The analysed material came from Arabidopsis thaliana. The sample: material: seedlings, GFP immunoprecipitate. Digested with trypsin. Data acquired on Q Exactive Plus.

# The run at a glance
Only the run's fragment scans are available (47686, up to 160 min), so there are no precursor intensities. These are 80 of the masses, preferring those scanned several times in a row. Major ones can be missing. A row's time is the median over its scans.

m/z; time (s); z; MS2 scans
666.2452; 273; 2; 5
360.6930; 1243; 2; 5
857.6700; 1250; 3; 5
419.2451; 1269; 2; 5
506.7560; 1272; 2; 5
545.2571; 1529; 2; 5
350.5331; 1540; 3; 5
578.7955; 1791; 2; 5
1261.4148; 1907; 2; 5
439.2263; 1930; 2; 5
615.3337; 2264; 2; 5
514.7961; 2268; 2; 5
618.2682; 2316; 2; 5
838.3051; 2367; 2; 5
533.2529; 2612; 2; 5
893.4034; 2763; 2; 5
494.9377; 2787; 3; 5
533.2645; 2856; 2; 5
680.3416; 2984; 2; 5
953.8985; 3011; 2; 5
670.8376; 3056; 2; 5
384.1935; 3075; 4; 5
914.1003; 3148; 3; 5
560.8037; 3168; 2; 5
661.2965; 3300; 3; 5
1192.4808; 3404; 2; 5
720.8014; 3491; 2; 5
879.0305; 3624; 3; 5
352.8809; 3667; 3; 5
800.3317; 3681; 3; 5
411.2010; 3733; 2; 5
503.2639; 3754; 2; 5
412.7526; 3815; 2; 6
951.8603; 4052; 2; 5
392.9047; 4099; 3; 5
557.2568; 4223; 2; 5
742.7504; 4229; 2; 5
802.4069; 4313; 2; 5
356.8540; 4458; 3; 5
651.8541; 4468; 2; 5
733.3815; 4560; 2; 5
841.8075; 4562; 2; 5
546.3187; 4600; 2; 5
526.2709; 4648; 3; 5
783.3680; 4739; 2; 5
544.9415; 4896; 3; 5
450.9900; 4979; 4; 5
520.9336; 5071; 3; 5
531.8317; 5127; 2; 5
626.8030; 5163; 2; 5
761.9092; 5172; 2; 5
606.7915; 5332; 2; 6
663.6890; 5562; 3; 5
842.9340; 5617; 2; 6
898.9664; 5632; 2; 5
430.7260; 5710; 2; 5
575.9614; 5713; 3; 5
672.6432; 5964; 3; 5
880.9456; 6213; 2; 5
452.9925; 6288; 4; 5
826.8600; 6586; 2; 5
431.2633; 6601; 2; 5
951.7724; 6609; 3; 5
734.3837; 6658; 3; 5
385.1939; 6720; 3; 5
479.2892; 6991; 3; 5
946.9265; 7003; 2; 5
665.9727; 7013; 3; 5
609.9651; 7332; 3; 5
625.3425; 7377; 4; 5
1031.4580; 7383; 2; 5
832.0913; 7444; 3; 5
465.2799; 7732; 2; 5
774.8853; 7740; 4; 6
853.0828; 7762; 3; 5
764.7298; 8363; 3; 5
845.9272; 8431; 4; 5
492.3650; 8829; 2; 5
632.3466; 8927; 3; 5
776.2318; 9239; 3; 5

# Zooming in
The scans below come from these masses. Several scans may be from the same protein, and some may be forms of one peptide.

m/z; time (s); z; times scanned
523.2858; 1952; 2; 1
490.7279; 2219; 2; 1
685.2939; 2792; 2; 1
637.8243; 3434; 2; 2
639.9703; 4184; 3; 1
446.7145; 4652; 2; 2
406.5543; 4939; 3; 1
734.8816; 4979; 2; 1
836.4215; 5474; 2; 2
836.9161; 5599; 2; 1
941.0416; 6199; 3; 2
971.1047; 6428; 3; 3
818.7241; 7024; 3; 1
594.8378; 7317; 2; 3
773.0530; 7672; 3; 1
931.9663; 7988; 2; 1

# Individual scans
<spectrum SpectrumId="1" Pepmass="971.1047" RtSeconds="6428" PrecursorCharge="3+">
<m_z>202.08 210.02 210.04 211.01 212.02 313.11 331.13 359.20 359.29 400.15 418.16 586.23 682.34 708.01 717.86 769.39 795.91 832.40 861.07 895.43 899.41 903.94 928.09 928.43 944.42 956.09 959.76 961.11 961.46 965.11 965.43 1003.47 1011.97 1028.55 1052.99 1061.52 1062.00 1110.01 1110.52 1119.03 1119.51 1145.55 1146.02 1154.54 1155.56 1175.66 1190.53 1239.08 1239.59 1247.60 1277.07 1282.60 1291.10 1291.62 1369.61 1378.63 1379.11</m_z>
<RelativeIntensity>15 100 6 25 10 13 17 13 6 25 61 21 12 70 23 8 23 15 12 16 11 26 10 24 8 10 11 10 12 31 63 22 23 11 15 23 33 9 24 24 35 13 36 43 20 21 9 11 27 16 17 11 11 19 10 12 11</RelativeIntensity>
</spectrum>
Peak labels: 359.20: y3, 682.34: y13++, 717.86: y14++, 795.91: y15++, 903.94: y17++, 1011.97: y19++, 1061.52: y20++, 1119.03: y21++, 1154.54: y22++, 1247.60: y23++, 1291.10: y24++, 861.07: y24+++, 928.09: y26+++, 331.13: b3, 418.16: b4, 1277.07: b24++, 895.43: y17-NH3++, 1003.47: y19-NH3++, 1052.99: y20-NH3++, 1110.01: y21-H2O++, 1110.52: y21-NH3++, 1145.55: y22-H2O++, 1146.02: y22-NH3++, 1239.08: y23-NH3++, 1282.60: y24-NH3++, 313.11: b3-H2O, 400.15: b4-H2O, 586.23: b5-H2O, 965.11: p-H2O+++, 965.43: p-NH3+++, 202.08: int SN, 928.43: y26+++ isotope, 1239.59: y23-NH3++ isotope
Sequence: [Acetyl]-SSNSWADVSESERAPSGGGWGYSRPSR [0.90]

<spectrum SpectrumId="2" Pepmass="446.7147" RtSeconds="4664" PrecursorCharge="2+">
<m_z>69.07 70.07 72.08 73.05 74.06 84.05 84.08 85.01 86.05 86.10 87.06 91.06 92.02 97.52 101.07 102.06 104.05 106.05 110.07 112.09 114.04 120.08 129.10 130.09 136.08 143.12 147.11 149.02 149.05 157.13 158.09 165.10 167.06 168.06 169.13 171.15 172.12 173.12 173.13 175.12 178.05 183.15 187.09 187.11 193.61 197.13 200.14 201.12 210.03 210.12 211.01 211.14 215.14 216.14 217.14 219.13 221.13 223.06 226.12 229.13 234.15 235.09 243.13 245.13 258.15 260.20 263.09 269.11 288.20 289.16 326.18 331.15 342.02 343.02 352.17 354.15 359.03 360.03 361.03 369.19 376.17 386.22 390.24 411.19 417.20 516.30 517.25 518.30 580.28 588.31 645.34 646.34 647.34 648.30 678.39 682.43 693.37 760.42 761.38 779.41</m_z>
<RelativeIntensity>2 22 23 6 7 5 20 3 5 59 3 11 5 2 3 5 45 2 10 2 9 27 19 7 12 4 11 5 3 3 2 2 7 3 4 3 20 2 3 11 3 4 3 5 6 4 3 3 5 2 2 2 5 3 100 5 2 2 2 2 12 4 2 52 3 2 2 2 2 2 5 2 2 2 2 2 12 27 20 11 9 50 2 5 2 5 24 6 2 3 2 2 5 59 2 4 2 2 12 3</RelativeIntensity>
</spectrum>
Peak labels: 175.12: y1, 289.16: y3, 386.22: y4, 193.61: y4++, 517.25: y5, 648.30: y6, 761.38: y7, 245.13: b2, 376.17: b3, 158.09: y1-NH3, 369.19: y4-NH3, 217.14: a2, 235.09: int MM-CO, 263.09: int MM, 70.07: immonium P, 86.10: immonium L/I, 104.05: immonium M, 112.09: immonium R-NH3
Sequence: MLMMPGGR [0.99]

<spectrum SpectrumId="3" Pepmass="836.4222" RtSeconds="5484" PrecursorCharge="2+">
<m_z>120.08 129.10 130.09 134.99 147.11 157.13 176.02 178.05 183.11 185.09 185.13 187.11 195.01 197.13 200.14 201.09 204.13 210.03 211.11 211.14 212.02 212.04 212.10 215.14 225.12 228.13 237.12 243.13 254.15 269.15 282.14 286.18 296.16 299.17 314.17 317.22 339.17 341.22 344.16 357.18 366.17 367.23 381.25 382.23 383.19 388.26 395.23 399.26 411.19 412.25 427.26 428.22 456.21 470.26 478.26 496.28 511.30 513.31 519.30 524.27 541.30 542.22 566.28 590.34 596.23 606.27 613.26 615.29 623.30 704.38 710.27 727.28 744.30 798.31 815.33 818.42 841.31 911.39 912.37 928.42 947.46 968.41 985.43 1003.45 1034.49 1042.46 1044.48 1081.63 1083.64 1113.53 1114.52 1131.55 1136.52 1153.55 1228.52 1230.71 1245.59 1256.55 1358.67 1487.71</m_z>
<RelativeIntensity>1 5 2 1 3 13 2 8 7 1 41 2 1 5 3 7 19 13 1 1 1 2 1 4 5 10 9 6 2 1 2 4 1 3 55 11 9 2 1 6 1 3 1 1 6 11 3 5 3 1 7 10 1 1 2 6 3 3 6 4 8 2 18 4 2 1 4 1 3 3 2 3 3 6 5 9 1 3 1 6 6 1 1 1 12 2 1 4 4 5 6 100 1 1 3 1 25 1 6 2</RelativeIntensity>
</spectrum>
Peak labels: 147.11: y1, 204.13: y2, 317.22: y3, 388.26: y4, 519.30: y5, 590.34: y6, 704.38: y7, 818.42: y8, 947.46: y9, 1034.49: y10, 1131.55: y11, 566.28: y11++, 1245.59: y12, 623.30: y12++, 1358.67: y13, 1487.71: y14, 185.13: b2, 314.17: b3, 427.26: b4, 541.30: b5, 1153.55: b11, 129.10: y1-H2O, 130.09: y1-NH3, 187.11: y2-NH3, 1113.53: y11-H2O, 1114.52: y11-NH3, 296.16: b3-H2O, 524.27: b5-NH3, 1136.52: b11-NH3, 157.13: a2, 286.18: a3, 399.26: a4, 513.31: a5, 185.09: int PS, 200.14: int LN-CO, 201.09: int AE, 212.10: int NP, 215.14: int EL-CO, 225.12: int EL-H2O, 228.13: int LN, 243.13: int EL, 339.17: int ELN-H2O, 357.18: int ELN, 428.22: int AELN, 542.22: int PSENN, 613.26: int PSENNA
Sequence: LAELNPSENNAMALGK [0.99]

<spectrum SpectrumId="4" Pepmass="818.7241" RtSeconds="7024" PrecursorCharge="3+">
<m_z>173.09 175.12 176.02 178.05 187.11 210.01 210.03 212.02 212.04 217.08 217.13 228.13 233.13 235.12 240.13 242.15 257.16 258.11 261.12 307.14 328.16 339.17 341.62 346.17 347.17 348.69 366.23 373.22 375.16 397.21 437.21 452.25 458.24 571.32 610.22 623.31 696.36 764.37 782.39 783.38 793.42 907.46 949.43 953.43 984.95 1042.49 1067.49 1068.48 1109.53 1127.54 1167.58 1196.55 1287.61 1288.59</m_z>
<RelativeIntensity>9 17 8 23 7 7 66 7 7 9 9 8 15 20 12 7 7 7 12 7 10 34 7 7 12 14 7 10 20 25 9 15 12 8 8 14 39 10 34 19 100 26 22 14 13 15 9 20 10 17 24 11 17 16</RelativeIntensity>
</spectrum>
Peak labels: 175.12: y1, 373.22: y3, 696.36: y6, 348.69: y6++, 793.42: y7, 397.21: y7++, 907.46: y8, 1167.58: y10, 235.12: b2, 782.39: b7, 1127.54: b10, 764.37: b7-H2O, 1109.53: b10-H2O, 375.16: int PYN
Sequence: HPFITGEPFTC[Carbamidomethyl]PYNPPPETPR [0.90]

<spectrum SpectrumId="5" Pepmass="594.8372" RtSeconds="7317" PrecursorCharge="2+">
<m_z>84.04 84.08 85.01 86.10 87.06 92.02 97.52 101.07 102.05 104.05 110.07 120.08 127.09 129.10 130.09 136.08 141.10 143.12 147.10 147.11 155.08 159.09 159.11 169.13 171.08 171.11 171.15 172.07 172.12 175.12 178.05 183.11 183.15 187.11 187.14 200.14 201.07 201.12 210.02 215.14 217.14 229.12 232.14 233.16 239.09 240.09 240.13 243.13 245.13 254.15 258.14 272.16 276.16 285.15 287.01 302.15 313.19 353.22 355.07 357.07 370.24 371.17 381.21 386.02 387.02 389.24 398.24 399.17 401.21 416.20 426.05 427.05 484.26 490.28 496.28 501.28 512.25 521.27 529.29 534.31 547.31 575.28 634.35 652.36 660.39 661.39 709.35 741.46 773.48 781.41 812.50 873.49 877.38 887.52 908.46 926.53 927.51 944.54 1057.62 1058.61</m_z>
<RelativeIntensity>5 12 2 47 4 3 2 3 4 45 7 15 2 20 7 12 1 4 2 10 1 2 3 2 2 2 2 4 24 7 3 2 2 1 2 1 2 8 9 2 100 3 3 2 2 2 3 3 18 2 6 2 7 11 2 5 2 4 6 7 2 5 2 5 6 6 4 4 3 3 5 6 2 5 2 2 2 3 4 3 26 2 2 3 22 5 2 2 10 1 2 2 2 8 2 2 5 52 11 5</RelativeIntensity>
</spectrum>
Peak labels: 147.11: y1, 276.16: y2, 389.24: y3, 490.28: y4, 547.31: y5, 660.39: y6, 773.48: y7, 887.52: y8, 944.54: y9, 1057.62: y10, 245.13: b2, 302.15: b3, 416.20: b4, 129.10: y1-H2O, 130.09: y1-NH3, 258.14: y2-H2O, 926.53: y9-H2O, 927.51: y9-NH3, 399.17: b4-NH3, 512.25: b5-NH3, 217.14: a2, 143.12: int LG-CO, 171.11: int LG, 172.07: int GN, 187.14: int TL-CO, 215.14: int TL, 243.13: int LE, 254.15: int LGT-H2O, 272.16: int LGT, 285.15: int LGN, 398.24: int LGNL, 401.21: int GTLE, 84.04: immonium E-H2O, 84.08: immonium K-NH3, 86.10: immonium L/I, 87.06: immonium N, 102.05: immonium E, 104.05: immonium M
Sequence: MLGNLLGTLEK [0.99]

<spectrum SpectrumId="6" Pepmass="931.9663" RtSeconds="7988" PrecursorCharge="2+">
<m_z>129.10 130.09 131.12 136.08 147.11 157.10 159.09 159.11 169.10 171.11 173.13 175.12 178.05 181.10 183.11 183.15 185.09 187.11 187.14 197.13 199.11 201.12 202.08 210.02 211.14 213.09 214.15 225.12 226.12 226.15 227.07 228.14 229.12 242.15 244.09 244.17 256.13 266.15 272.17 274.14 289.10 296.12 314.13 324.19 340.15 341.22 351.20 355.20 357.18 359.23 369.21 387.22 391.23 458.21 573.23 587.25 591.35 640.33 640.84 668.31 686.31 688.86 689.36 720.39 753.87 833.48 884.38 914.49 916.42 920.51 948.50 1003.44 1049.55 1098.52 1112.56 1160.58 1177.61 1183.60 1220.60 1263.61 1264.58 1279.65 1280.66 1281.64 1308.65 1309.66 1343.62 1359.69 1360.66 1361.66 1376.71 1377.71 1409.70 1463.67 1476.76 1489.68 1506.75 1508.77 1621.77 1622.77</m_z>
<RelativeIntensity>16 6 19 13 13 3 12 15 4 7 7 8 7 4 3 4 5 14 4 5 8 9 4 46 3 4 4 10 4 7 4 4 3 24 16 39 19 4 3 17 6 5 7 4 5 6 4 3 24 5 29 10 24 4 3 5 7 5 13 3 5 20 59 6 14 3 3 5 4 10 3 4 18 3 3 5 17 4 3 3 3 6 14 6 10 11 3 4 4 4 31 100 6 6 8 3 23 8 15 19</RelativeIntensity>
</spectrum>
Peak labels: 147.11: y1, 244.17: y2, 391.23: y3, 591.35: y5, 720.39: y6, 833.48: y7, 920.51: y8, 1049.55: y9, 1177.61: y10, 1308.65: y11, 1409.70: y12, 1506.75: y13, 753.87: y13++, 1621.77: y14, 242.15: b2, 357.18: b3, 686.31: b6, 129.10: y1-H2O, 130.09: y1-NH3, 226.15: y2-H2O, 1160.58: y10-NH3, 225.12: b2-NH3, 340.15: b3-NH3, 668.31: b6-H2O, 214.15: a2, 296.12: int DPT-H2O, 314.13: int DPT, 458.21: int PTMQ, 587.25: int PTMQE, 1309.66: y11 isotope, 1622.77: y14 isotope
Sequence: LQDPTMQESLESIFPK [0.99]
Probable co-eluting peptide: SVSIVPPAYYAHLAAFR (2+), giving 175.12: y1, 187.11: b2, 274.14: b3, 387.22: b4, 914.49: b9, 1376.71: y12

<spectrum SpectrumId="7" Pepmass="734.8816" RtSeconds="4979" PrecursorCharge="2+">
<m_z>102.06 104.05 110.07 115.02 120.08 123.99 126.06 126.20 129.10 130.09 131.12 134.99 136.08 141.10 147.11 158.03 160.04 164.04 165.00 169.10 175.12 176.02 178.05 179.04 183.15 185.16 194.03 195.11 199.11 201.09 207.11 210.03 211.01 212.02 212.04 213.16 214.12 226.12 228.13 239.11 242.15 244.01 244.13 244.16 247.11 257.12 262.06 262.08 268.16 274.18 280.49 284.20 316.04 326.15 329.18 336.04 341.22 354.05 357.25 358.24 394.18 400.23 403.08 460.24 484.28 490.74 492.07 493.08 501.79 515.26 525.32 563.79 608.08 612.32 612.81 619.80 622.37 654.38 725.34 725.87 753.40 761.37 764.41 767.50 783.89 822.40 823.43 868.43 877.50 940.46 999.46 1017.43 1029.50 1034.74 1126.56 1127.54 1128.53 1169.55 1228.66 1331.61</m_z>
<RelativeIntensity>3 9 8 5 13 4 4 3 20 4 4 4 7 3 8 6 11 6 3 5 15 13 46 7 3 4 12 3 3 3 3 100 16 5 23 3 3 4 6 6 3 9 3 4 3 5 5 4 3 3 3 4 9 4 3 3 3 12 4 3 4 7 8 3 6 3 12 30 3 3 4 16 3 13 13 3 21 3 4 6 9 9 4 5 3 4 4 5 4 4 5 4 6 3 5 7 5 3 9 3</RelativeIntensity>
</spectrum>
Peak labels: 175.12: y1, 274.18: y2, 525.32: y5, 622.37: y6, 753.40: y7, 868.43: y8, 999.46: y9, 1127.54: y10, 213.16: b2, 341.22: b3, 619.80: y11-NH3++, 185.16: a2, 725.87: p-NH3++, 104.05: immonium M
Sequence: IVQQMDMPPPGVR at M+1 [0.90]

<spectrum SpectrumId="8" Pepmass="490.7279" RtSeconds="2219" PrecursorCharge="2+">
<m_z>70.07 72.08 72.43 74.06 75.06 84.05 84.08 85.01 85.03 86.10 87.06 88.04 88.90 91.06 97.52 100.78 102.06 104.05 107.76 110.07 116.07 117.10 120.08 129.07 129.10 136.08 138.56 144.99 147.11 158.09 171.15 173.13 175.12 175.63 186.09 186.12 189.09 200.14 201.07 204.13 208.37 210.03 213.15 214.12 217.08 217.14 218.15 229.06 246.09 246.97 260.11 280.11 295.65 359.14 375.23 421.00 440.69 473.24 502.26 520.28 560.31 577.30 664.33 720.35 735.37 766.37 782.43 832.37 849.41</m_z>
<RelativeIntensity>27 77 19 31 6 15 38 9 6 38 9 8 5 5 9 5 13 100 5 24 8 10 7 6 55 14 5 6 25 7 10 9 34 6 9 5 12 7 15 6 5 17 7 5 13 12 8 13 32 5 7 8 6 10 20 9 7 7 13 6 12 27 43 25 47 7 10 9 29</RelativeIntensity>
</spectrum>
Peak labels: 175.12: y1, 375.23: y3, 577.30: y5, 664.33: y6, 735.37: y7, 849.41: y8, 246.09: b2, 158.09: y1-NH3, 473.24: y4-NH3, 229.06: b2-NH3, 86.10: immonium L/I, 87.06: immonium N, 88.04: immonium D, 104.05: immonium M
Sequence: MNASSDSLR [0.99]

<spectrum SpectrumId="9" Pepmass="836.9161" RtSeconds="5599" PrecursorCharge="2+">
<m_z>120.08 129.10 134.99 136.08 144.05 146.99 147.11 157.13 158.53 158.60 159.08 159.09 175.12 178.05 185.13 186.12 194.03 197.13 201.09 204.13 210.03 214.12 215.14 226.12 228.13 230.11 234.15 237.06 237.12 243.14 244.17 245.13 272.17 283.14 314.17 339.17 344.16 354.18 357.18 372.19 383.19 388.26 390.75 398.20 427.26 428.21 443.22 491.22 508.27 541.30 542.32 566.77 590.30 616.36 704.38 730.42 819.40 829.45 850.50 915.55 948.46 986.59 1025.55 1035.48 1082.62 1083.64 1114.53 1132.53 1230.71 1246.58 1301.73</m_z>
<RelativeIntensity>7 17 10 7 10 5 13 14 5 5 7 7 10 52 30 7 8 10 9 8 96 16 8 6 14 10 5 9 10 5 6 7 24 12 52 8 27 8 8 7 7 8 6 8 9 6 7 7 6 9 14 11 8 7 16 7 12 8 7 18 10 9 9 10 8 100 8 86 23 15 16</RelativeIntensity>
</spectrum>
Against scan 3, this peptide measures about 0.99 Da heavier. Shared peaks include scan 3's b2, b3, b4, b5, y1, y2, y4 and y7. Moved by the same mass, divided by the ion's charge: that scan's y8 to 819.40, y9 to 948.46, y10 to 1035.48, y11 to 1132.53, y11++ to 566.77.
Peak labels: 147.11: y1, 204.13: y2, 388.26: y4, 704.38: y7, 819.40: y8, 948.46: y9, 1035.48: y10, 1132.53: y11, 566.77: y11++, 1246.58: y12, 185.13: b2, 314.17: b3, 427.26: b4, 541.30: b5, 129.10: y1-H2O, 186.12: y2-H2O, 1114.53: y11-H2O, 157.13: a2, 339.17: int ELN-H2O, 357.18: int ELN, 428.21: int AELN
Sequence: LAELNPSEN[Deamidated]NAMALGK [0.95]

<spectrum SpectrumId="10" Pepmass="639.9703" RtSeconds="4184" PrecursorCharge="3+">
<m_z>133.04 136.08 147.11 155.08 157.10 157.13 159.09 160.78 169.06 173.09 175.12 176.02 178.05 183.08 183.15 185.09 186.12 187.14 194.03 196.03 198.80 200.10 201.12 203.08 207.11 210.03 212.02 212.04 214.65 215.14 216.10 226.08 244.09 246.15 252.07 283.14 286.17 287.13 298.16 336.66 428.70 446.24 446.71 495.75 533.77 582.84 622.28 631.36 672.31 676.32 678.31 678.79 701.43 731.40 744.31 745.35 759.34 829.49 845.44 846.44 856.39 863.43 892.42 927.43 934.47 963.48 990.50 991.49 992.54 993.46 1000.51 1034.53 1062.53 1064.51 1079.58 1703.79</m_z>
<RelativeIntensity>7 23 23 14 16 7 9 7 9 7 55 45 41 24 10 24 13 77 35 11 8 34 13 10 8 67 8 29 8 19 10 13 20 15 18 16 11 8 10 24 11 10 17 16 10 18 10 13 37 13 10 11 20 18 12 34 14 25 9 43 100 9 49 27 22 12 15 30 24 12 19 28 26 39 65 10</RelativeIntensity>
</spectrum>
Peak labels: 175.12: y1, 672.31: y6, 336.66: y6++, 759.34: y7, 856.39: y8, 428.70: y8++, 927.43: y9, 745.35: b7, 892.42: b8, 446.71: b8++, 991.49: b9, 1062.53: b10, 1034.53: a10
Sequence: SRTPSSEFVAPSPGNNDR [0.90]

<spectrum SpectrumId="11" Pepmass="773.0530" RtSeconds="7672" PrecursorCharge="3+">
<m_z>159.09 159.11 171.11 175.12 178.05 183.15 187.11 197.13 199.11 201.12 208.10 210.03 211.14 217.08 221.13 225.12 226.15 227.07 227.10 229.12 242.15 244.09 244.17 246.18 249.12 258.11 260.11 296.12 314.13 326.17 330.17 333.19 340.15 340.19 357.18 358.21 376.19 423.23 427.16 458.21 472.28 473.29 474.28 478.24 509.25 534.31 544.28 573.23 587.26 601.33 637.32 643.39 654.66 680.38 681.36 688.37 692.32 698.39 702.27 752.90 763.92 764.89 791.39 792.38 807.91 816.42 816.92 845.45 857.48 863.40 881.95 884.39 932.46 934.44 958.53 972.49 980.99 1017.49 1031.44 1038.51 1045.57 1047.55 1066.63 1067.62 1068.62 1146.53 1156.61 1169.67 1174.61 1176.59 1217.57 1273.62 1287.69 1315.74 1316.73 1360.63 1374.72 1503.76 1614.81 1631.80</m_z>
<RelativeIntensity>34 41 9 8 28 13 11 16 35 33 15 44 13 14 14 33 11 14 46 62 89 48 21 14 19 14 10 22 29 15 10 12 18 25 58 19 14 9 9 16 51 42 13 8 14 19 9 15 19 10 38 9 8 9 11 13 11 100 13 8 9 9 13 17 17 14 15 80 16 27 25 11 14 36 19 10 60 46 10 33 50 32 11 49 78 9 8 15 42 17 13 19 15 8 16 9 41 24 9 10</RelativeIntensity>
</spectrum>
Compared with scan 6, the neutral mass is about 454.22 Da heavier. Recurring here: scan 6's b2, b3 and y2. Moved by the same mass: scan 6's y1 to 601.33 (y5 here), y3 to 845.45 (y7 here), y5 to 1045.57 (y9 here), y6 to 1174.61 (y10 here), y7 to 1287.69 (y11 here).
Peak labels: 244.17: y2, 358.21: y3, 601.33: y5, 698.39: y6, 845.45: y7, 423.23: y7++, 958.53: y8, 1045.57: y9, 1174.61: y10, 1287.69: y11, 1374.72: y12, 1503.76: y13, 816.42: y14++, 881.95: y15++, 932.46: y16++, 980.99: y17++, 1038.51: y18++, 242.15: b2, 357.18: b3, 226.15: y2-H2O, 680.38: y6-H2O, 681.36: y6-NH3, 1156.61: y10-H2O, 1614.81: y14-NH3, 807.91: y14-NH3++, 972.49: y17-NH3++, 225.12: b2-NH3, 340.15: b3-NH3, 296.12: int DPT-H2O, 314.13: int DPT, 330.17: int ESL, 458.21: int PTMQ, 816.92: y14++ isotope
Sequence: LQDPTMQESLESIFPKDNPK [0.99]

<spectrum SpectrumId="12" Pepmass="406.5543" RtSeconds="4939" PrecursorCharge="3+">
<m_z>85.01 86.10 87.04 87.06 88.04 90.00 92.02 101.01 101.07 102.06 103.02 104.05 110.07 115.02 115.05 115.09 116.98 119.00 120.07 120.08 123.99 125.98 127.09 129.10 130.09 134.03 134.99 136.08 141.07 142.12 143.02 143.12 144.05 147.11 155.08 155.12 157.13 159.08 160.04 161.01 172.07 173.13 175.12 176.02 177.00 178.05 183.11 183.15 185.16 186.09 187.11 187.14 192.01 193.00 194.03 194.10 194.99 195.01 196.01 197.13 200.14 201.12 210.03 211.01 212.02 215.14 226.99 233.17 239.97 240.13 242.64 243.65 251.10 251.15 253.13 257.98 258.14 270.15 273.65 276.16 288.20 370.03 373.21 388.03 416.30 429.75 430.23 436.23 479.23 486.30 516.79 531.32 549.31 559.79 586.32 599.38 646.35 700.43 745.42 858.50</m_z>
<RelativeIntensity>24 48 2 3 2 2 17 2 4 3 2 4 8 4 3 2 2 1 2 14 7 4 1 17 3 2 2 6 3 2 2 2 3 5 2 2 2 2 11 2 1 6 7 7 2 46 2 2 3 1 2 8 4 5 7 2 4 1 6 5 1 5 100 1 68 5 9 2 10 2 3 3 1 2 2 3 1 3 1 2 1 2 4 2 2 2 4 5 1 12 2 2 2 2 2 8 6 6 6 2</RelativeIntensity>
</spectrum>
Peak labels: 175.12: y1, 416.30: y3, 531.32: y4, 646.35: y5, 745.42: y6, 373.21: y6++, 858.50: y7, 429.75: y7++, 516.79: y9++, 115.05: b2, 186.09: b3, 200.14: y3-NH3++, 87.06: a2, 86.10: immonium L/I, 88.04: immonium D
Sequence: GGASSIVDDLKR [0.90]

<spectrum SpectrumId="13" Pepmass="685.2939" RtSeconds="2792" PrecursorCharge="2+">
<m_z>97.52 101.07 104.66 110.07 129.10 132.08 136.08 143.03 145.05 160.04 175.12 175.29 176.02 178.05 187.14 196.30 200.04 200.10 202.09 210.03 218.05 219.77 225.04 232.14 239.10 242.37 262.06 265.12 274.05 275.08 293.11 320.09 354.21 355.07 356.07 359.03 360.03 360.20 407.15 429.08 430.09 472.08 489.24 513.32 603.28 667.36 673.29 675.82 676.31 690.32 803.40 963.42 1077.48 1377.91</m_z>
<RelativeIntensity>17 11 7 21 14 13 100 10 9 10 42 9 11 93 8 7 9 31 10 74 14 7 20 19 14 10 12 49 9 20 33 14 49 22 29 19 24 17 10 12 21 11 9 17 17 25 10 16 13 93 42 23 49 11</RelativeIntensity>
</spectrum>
Peak labels: 175.12: y1, 232.14: y2, 360.20: y3, 489.24: y4, 603.28: y5, 690.32: y6, 803.40: y7, 963.42: y8, 1077.48: y9, 293.11: b2, 407.15: b3, 673.29: y6-NH3, 265.12: a2, 275.08: int NC[Carbamidomethyl], 101.07: immonium Q, 136.08: immonium Y
Sequence: YENC[Carbamidomethyl]LSNEQGR [0.99]

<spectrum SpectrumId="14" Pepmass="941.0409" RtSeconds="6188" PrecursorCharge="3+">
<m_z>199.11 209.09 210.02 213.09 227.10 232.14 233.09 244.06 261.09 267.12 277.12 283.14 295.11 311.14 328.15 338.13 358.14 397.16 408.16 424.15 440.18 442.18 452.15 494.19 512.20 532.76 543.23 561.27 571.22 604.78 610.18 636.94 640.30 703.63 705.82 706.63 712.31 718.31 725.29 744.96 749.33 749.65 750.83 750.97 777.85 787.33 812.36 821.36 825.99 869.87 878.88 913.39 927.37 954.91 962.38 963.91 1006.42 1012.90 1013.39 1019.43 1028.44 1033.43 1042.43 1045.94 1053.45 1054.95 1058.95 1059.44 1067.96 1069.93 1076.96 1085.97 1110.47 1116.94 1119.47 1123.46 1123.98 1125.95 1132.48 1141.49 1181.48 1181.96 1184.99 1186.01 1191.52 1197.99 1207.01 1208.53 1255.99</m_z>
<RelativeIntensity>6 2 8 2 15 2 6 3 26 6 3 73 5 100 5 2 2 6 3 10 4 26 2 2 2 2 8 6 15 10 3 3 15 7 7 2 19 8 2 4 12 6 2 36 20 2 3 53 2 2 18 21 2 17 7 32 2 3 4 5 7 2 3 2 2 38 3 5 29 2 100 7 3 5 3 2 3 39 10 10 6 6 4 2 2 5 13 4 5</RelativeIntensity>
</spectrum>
Peak labels: nothing assigned
Sequence: no reliable match

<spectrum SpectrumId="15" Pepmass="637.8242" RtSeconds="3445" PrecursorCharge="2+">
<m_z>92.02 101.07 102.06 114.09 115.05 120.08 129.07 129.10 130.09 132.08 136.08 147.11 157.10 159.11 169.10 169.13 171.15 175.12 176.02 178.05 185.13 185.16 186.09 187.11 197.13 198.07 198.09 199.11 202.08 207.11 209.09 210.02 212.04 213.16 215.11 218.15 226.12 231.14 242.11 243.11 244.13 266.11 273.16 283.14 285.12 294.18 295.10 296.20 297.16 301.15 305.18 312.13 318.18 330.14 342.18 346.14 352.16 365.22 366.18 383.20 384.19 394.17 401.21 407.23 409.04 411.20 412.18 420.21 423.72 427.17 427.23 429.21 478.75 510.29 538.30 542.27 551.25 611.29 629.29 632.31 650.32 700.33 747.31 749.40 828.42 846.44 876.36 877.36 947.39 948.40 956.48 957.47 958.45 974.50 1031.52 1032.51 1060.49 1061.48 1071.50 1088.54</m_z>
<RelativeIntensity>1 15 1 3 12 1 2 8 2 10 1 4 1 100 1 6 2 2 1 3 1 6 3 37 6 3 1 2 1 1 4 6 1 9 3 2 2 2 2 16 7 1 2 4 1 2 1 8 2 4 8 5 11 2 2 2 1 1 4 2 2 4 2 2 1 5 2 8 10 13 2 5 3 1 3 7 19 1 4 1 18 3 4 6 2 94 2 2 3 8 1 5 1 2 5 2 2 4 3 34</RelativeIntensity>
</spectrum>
Peak labels: 147.11: y1, 218.15: y2, 305.18: y3, 420.21: y4, 551.25: y5, 650.32: y6, 846.44: y8, 423.72: y8++, 974.50: y9, 1031.52: y10, 1088.54: y11, 187.11: b2, 244.13: b3, 301.15: b4, 429.21: b5, 129.10: y1-H2O, 130.09: y1-NH3, 632.31: y6-H2O, 828.42: y8-H2O, 956.48: y9-H2O, 957.47: y9-NH3, 478.75: y9-H2O++, 169.10: b2-H2O, 226.12: b3-H2O, 283.14: b4-H2O, 411.20: b5-H2O, 412.18: b5-NH3, 159.11: a2, 273.16: a4, 401.21: a5, 115.05: int GG, 157.10: int VG, 169.13: int PV-CO, 186.09: int GQ, 197.13: int PV, 243.11: int GGQ, 296.20: int PVV, 342.18: int VGGQ, 346.14: int VMD, 542.27: int PVVMD, 101.07: immonium Q
Sequence: SVGGQPVVMDSAK [0.99]

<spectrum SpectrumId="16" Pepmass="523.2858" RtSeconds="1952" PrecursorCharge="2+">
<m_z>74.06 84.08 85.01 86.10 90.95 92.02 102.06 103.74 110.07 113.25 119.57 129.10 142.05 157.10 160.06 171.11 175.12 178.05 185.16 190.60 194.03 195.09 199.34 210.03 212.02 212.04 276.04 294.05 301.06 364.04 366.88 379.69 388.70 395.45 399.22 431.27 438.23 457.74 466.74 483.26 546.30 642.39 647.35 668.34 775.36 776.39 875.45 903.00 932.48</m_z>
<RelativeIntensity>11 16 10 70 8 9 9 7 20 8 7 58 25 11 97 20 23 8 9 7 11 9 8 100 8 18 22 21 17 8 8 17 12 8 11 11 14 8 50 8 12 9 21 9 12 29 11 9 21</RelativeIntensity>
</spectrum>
Peak labels: 175.12: y1, 431.27: y4, 546.30: y5, 647.35: y6, 776.39: y7, 388.70: y7++, 875.45: y8, 438.23: y8++, 932.48: y9, 466.74: y9++, 171.11: b2, 399.22: b4, 379.69: y7-H2O++, 457.74: y9-H2O++, 74.06: immonium T, 84.08: immonium K-NH3, 86.10: immonium L/I, 102.06: immonium E
Sequence: IGVETDKAGR [0.99]

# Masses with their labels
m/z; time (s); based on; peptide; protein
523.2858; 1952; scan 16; IGVETDKAGR; LPD1
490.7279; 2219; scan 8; MNASSDSLR; PRT6
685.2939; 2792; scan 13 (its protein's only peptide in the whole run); YENC[Carbamidomethyl]LSNEQGR; ICL (rests on one peptide)
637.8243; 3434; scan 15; SVGGQPVVMDSAK; GSA2
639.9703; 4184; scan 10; SRTPSSEFVAPSPGNNDR; RH52
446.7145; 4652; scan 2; MLMMPGGR; RHM1 (or a close relative)
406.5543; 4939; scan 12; GGASSIVDDLKR; APUM5
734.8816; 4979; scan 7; IVQQMDMPPPGVR at M+1; RH52
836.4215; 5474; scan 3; LAELNPSENNAMALGK; At1g80930/F23A5_23 (Q9SAG7)
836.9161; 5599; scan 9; LAELNPSEN[Deamidated]NAMALGK; At1g80930/F23A5_23 (Q9SAG7)
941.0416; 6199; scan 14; unknown; -
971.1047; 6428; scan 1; [Acetyl]-SSNSWADVSESERAPSGGGWGYSRPSR; RH52
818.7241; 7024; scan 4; HPFITGEPFTC[Carbamidomethyl]PYNPPPETPR; YAK1
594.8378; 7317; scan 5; MLGNLLGTLEK; Pinin/SDK/MemA protein domain-containing protein (A0A654E9Y9)
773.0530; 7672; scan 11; LQDPTMQESLESIFPKDNPK; At1g80930/F23A5_23 (Q9SAG7)
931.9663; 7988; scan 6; LQDPTMQESLESIFPK; At1g80930/F23A5_23 (Q9SAG7)

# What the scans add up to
- Scans 1, 7 and 10: 3 peptides of DEAD-box ATP-dependent RNA helicase 52 (RH52, Q9M2F9). These scans cover residues 2-28, 38-55 and 322-334 of its 646 residues.
- Scans 3, 6, 9 and 11: 3 peptides of At1g80930/F23A5_23 (At1g80930, Q9SAG7). These scans cover residues 313-328 and 798-817 of its 900 residues.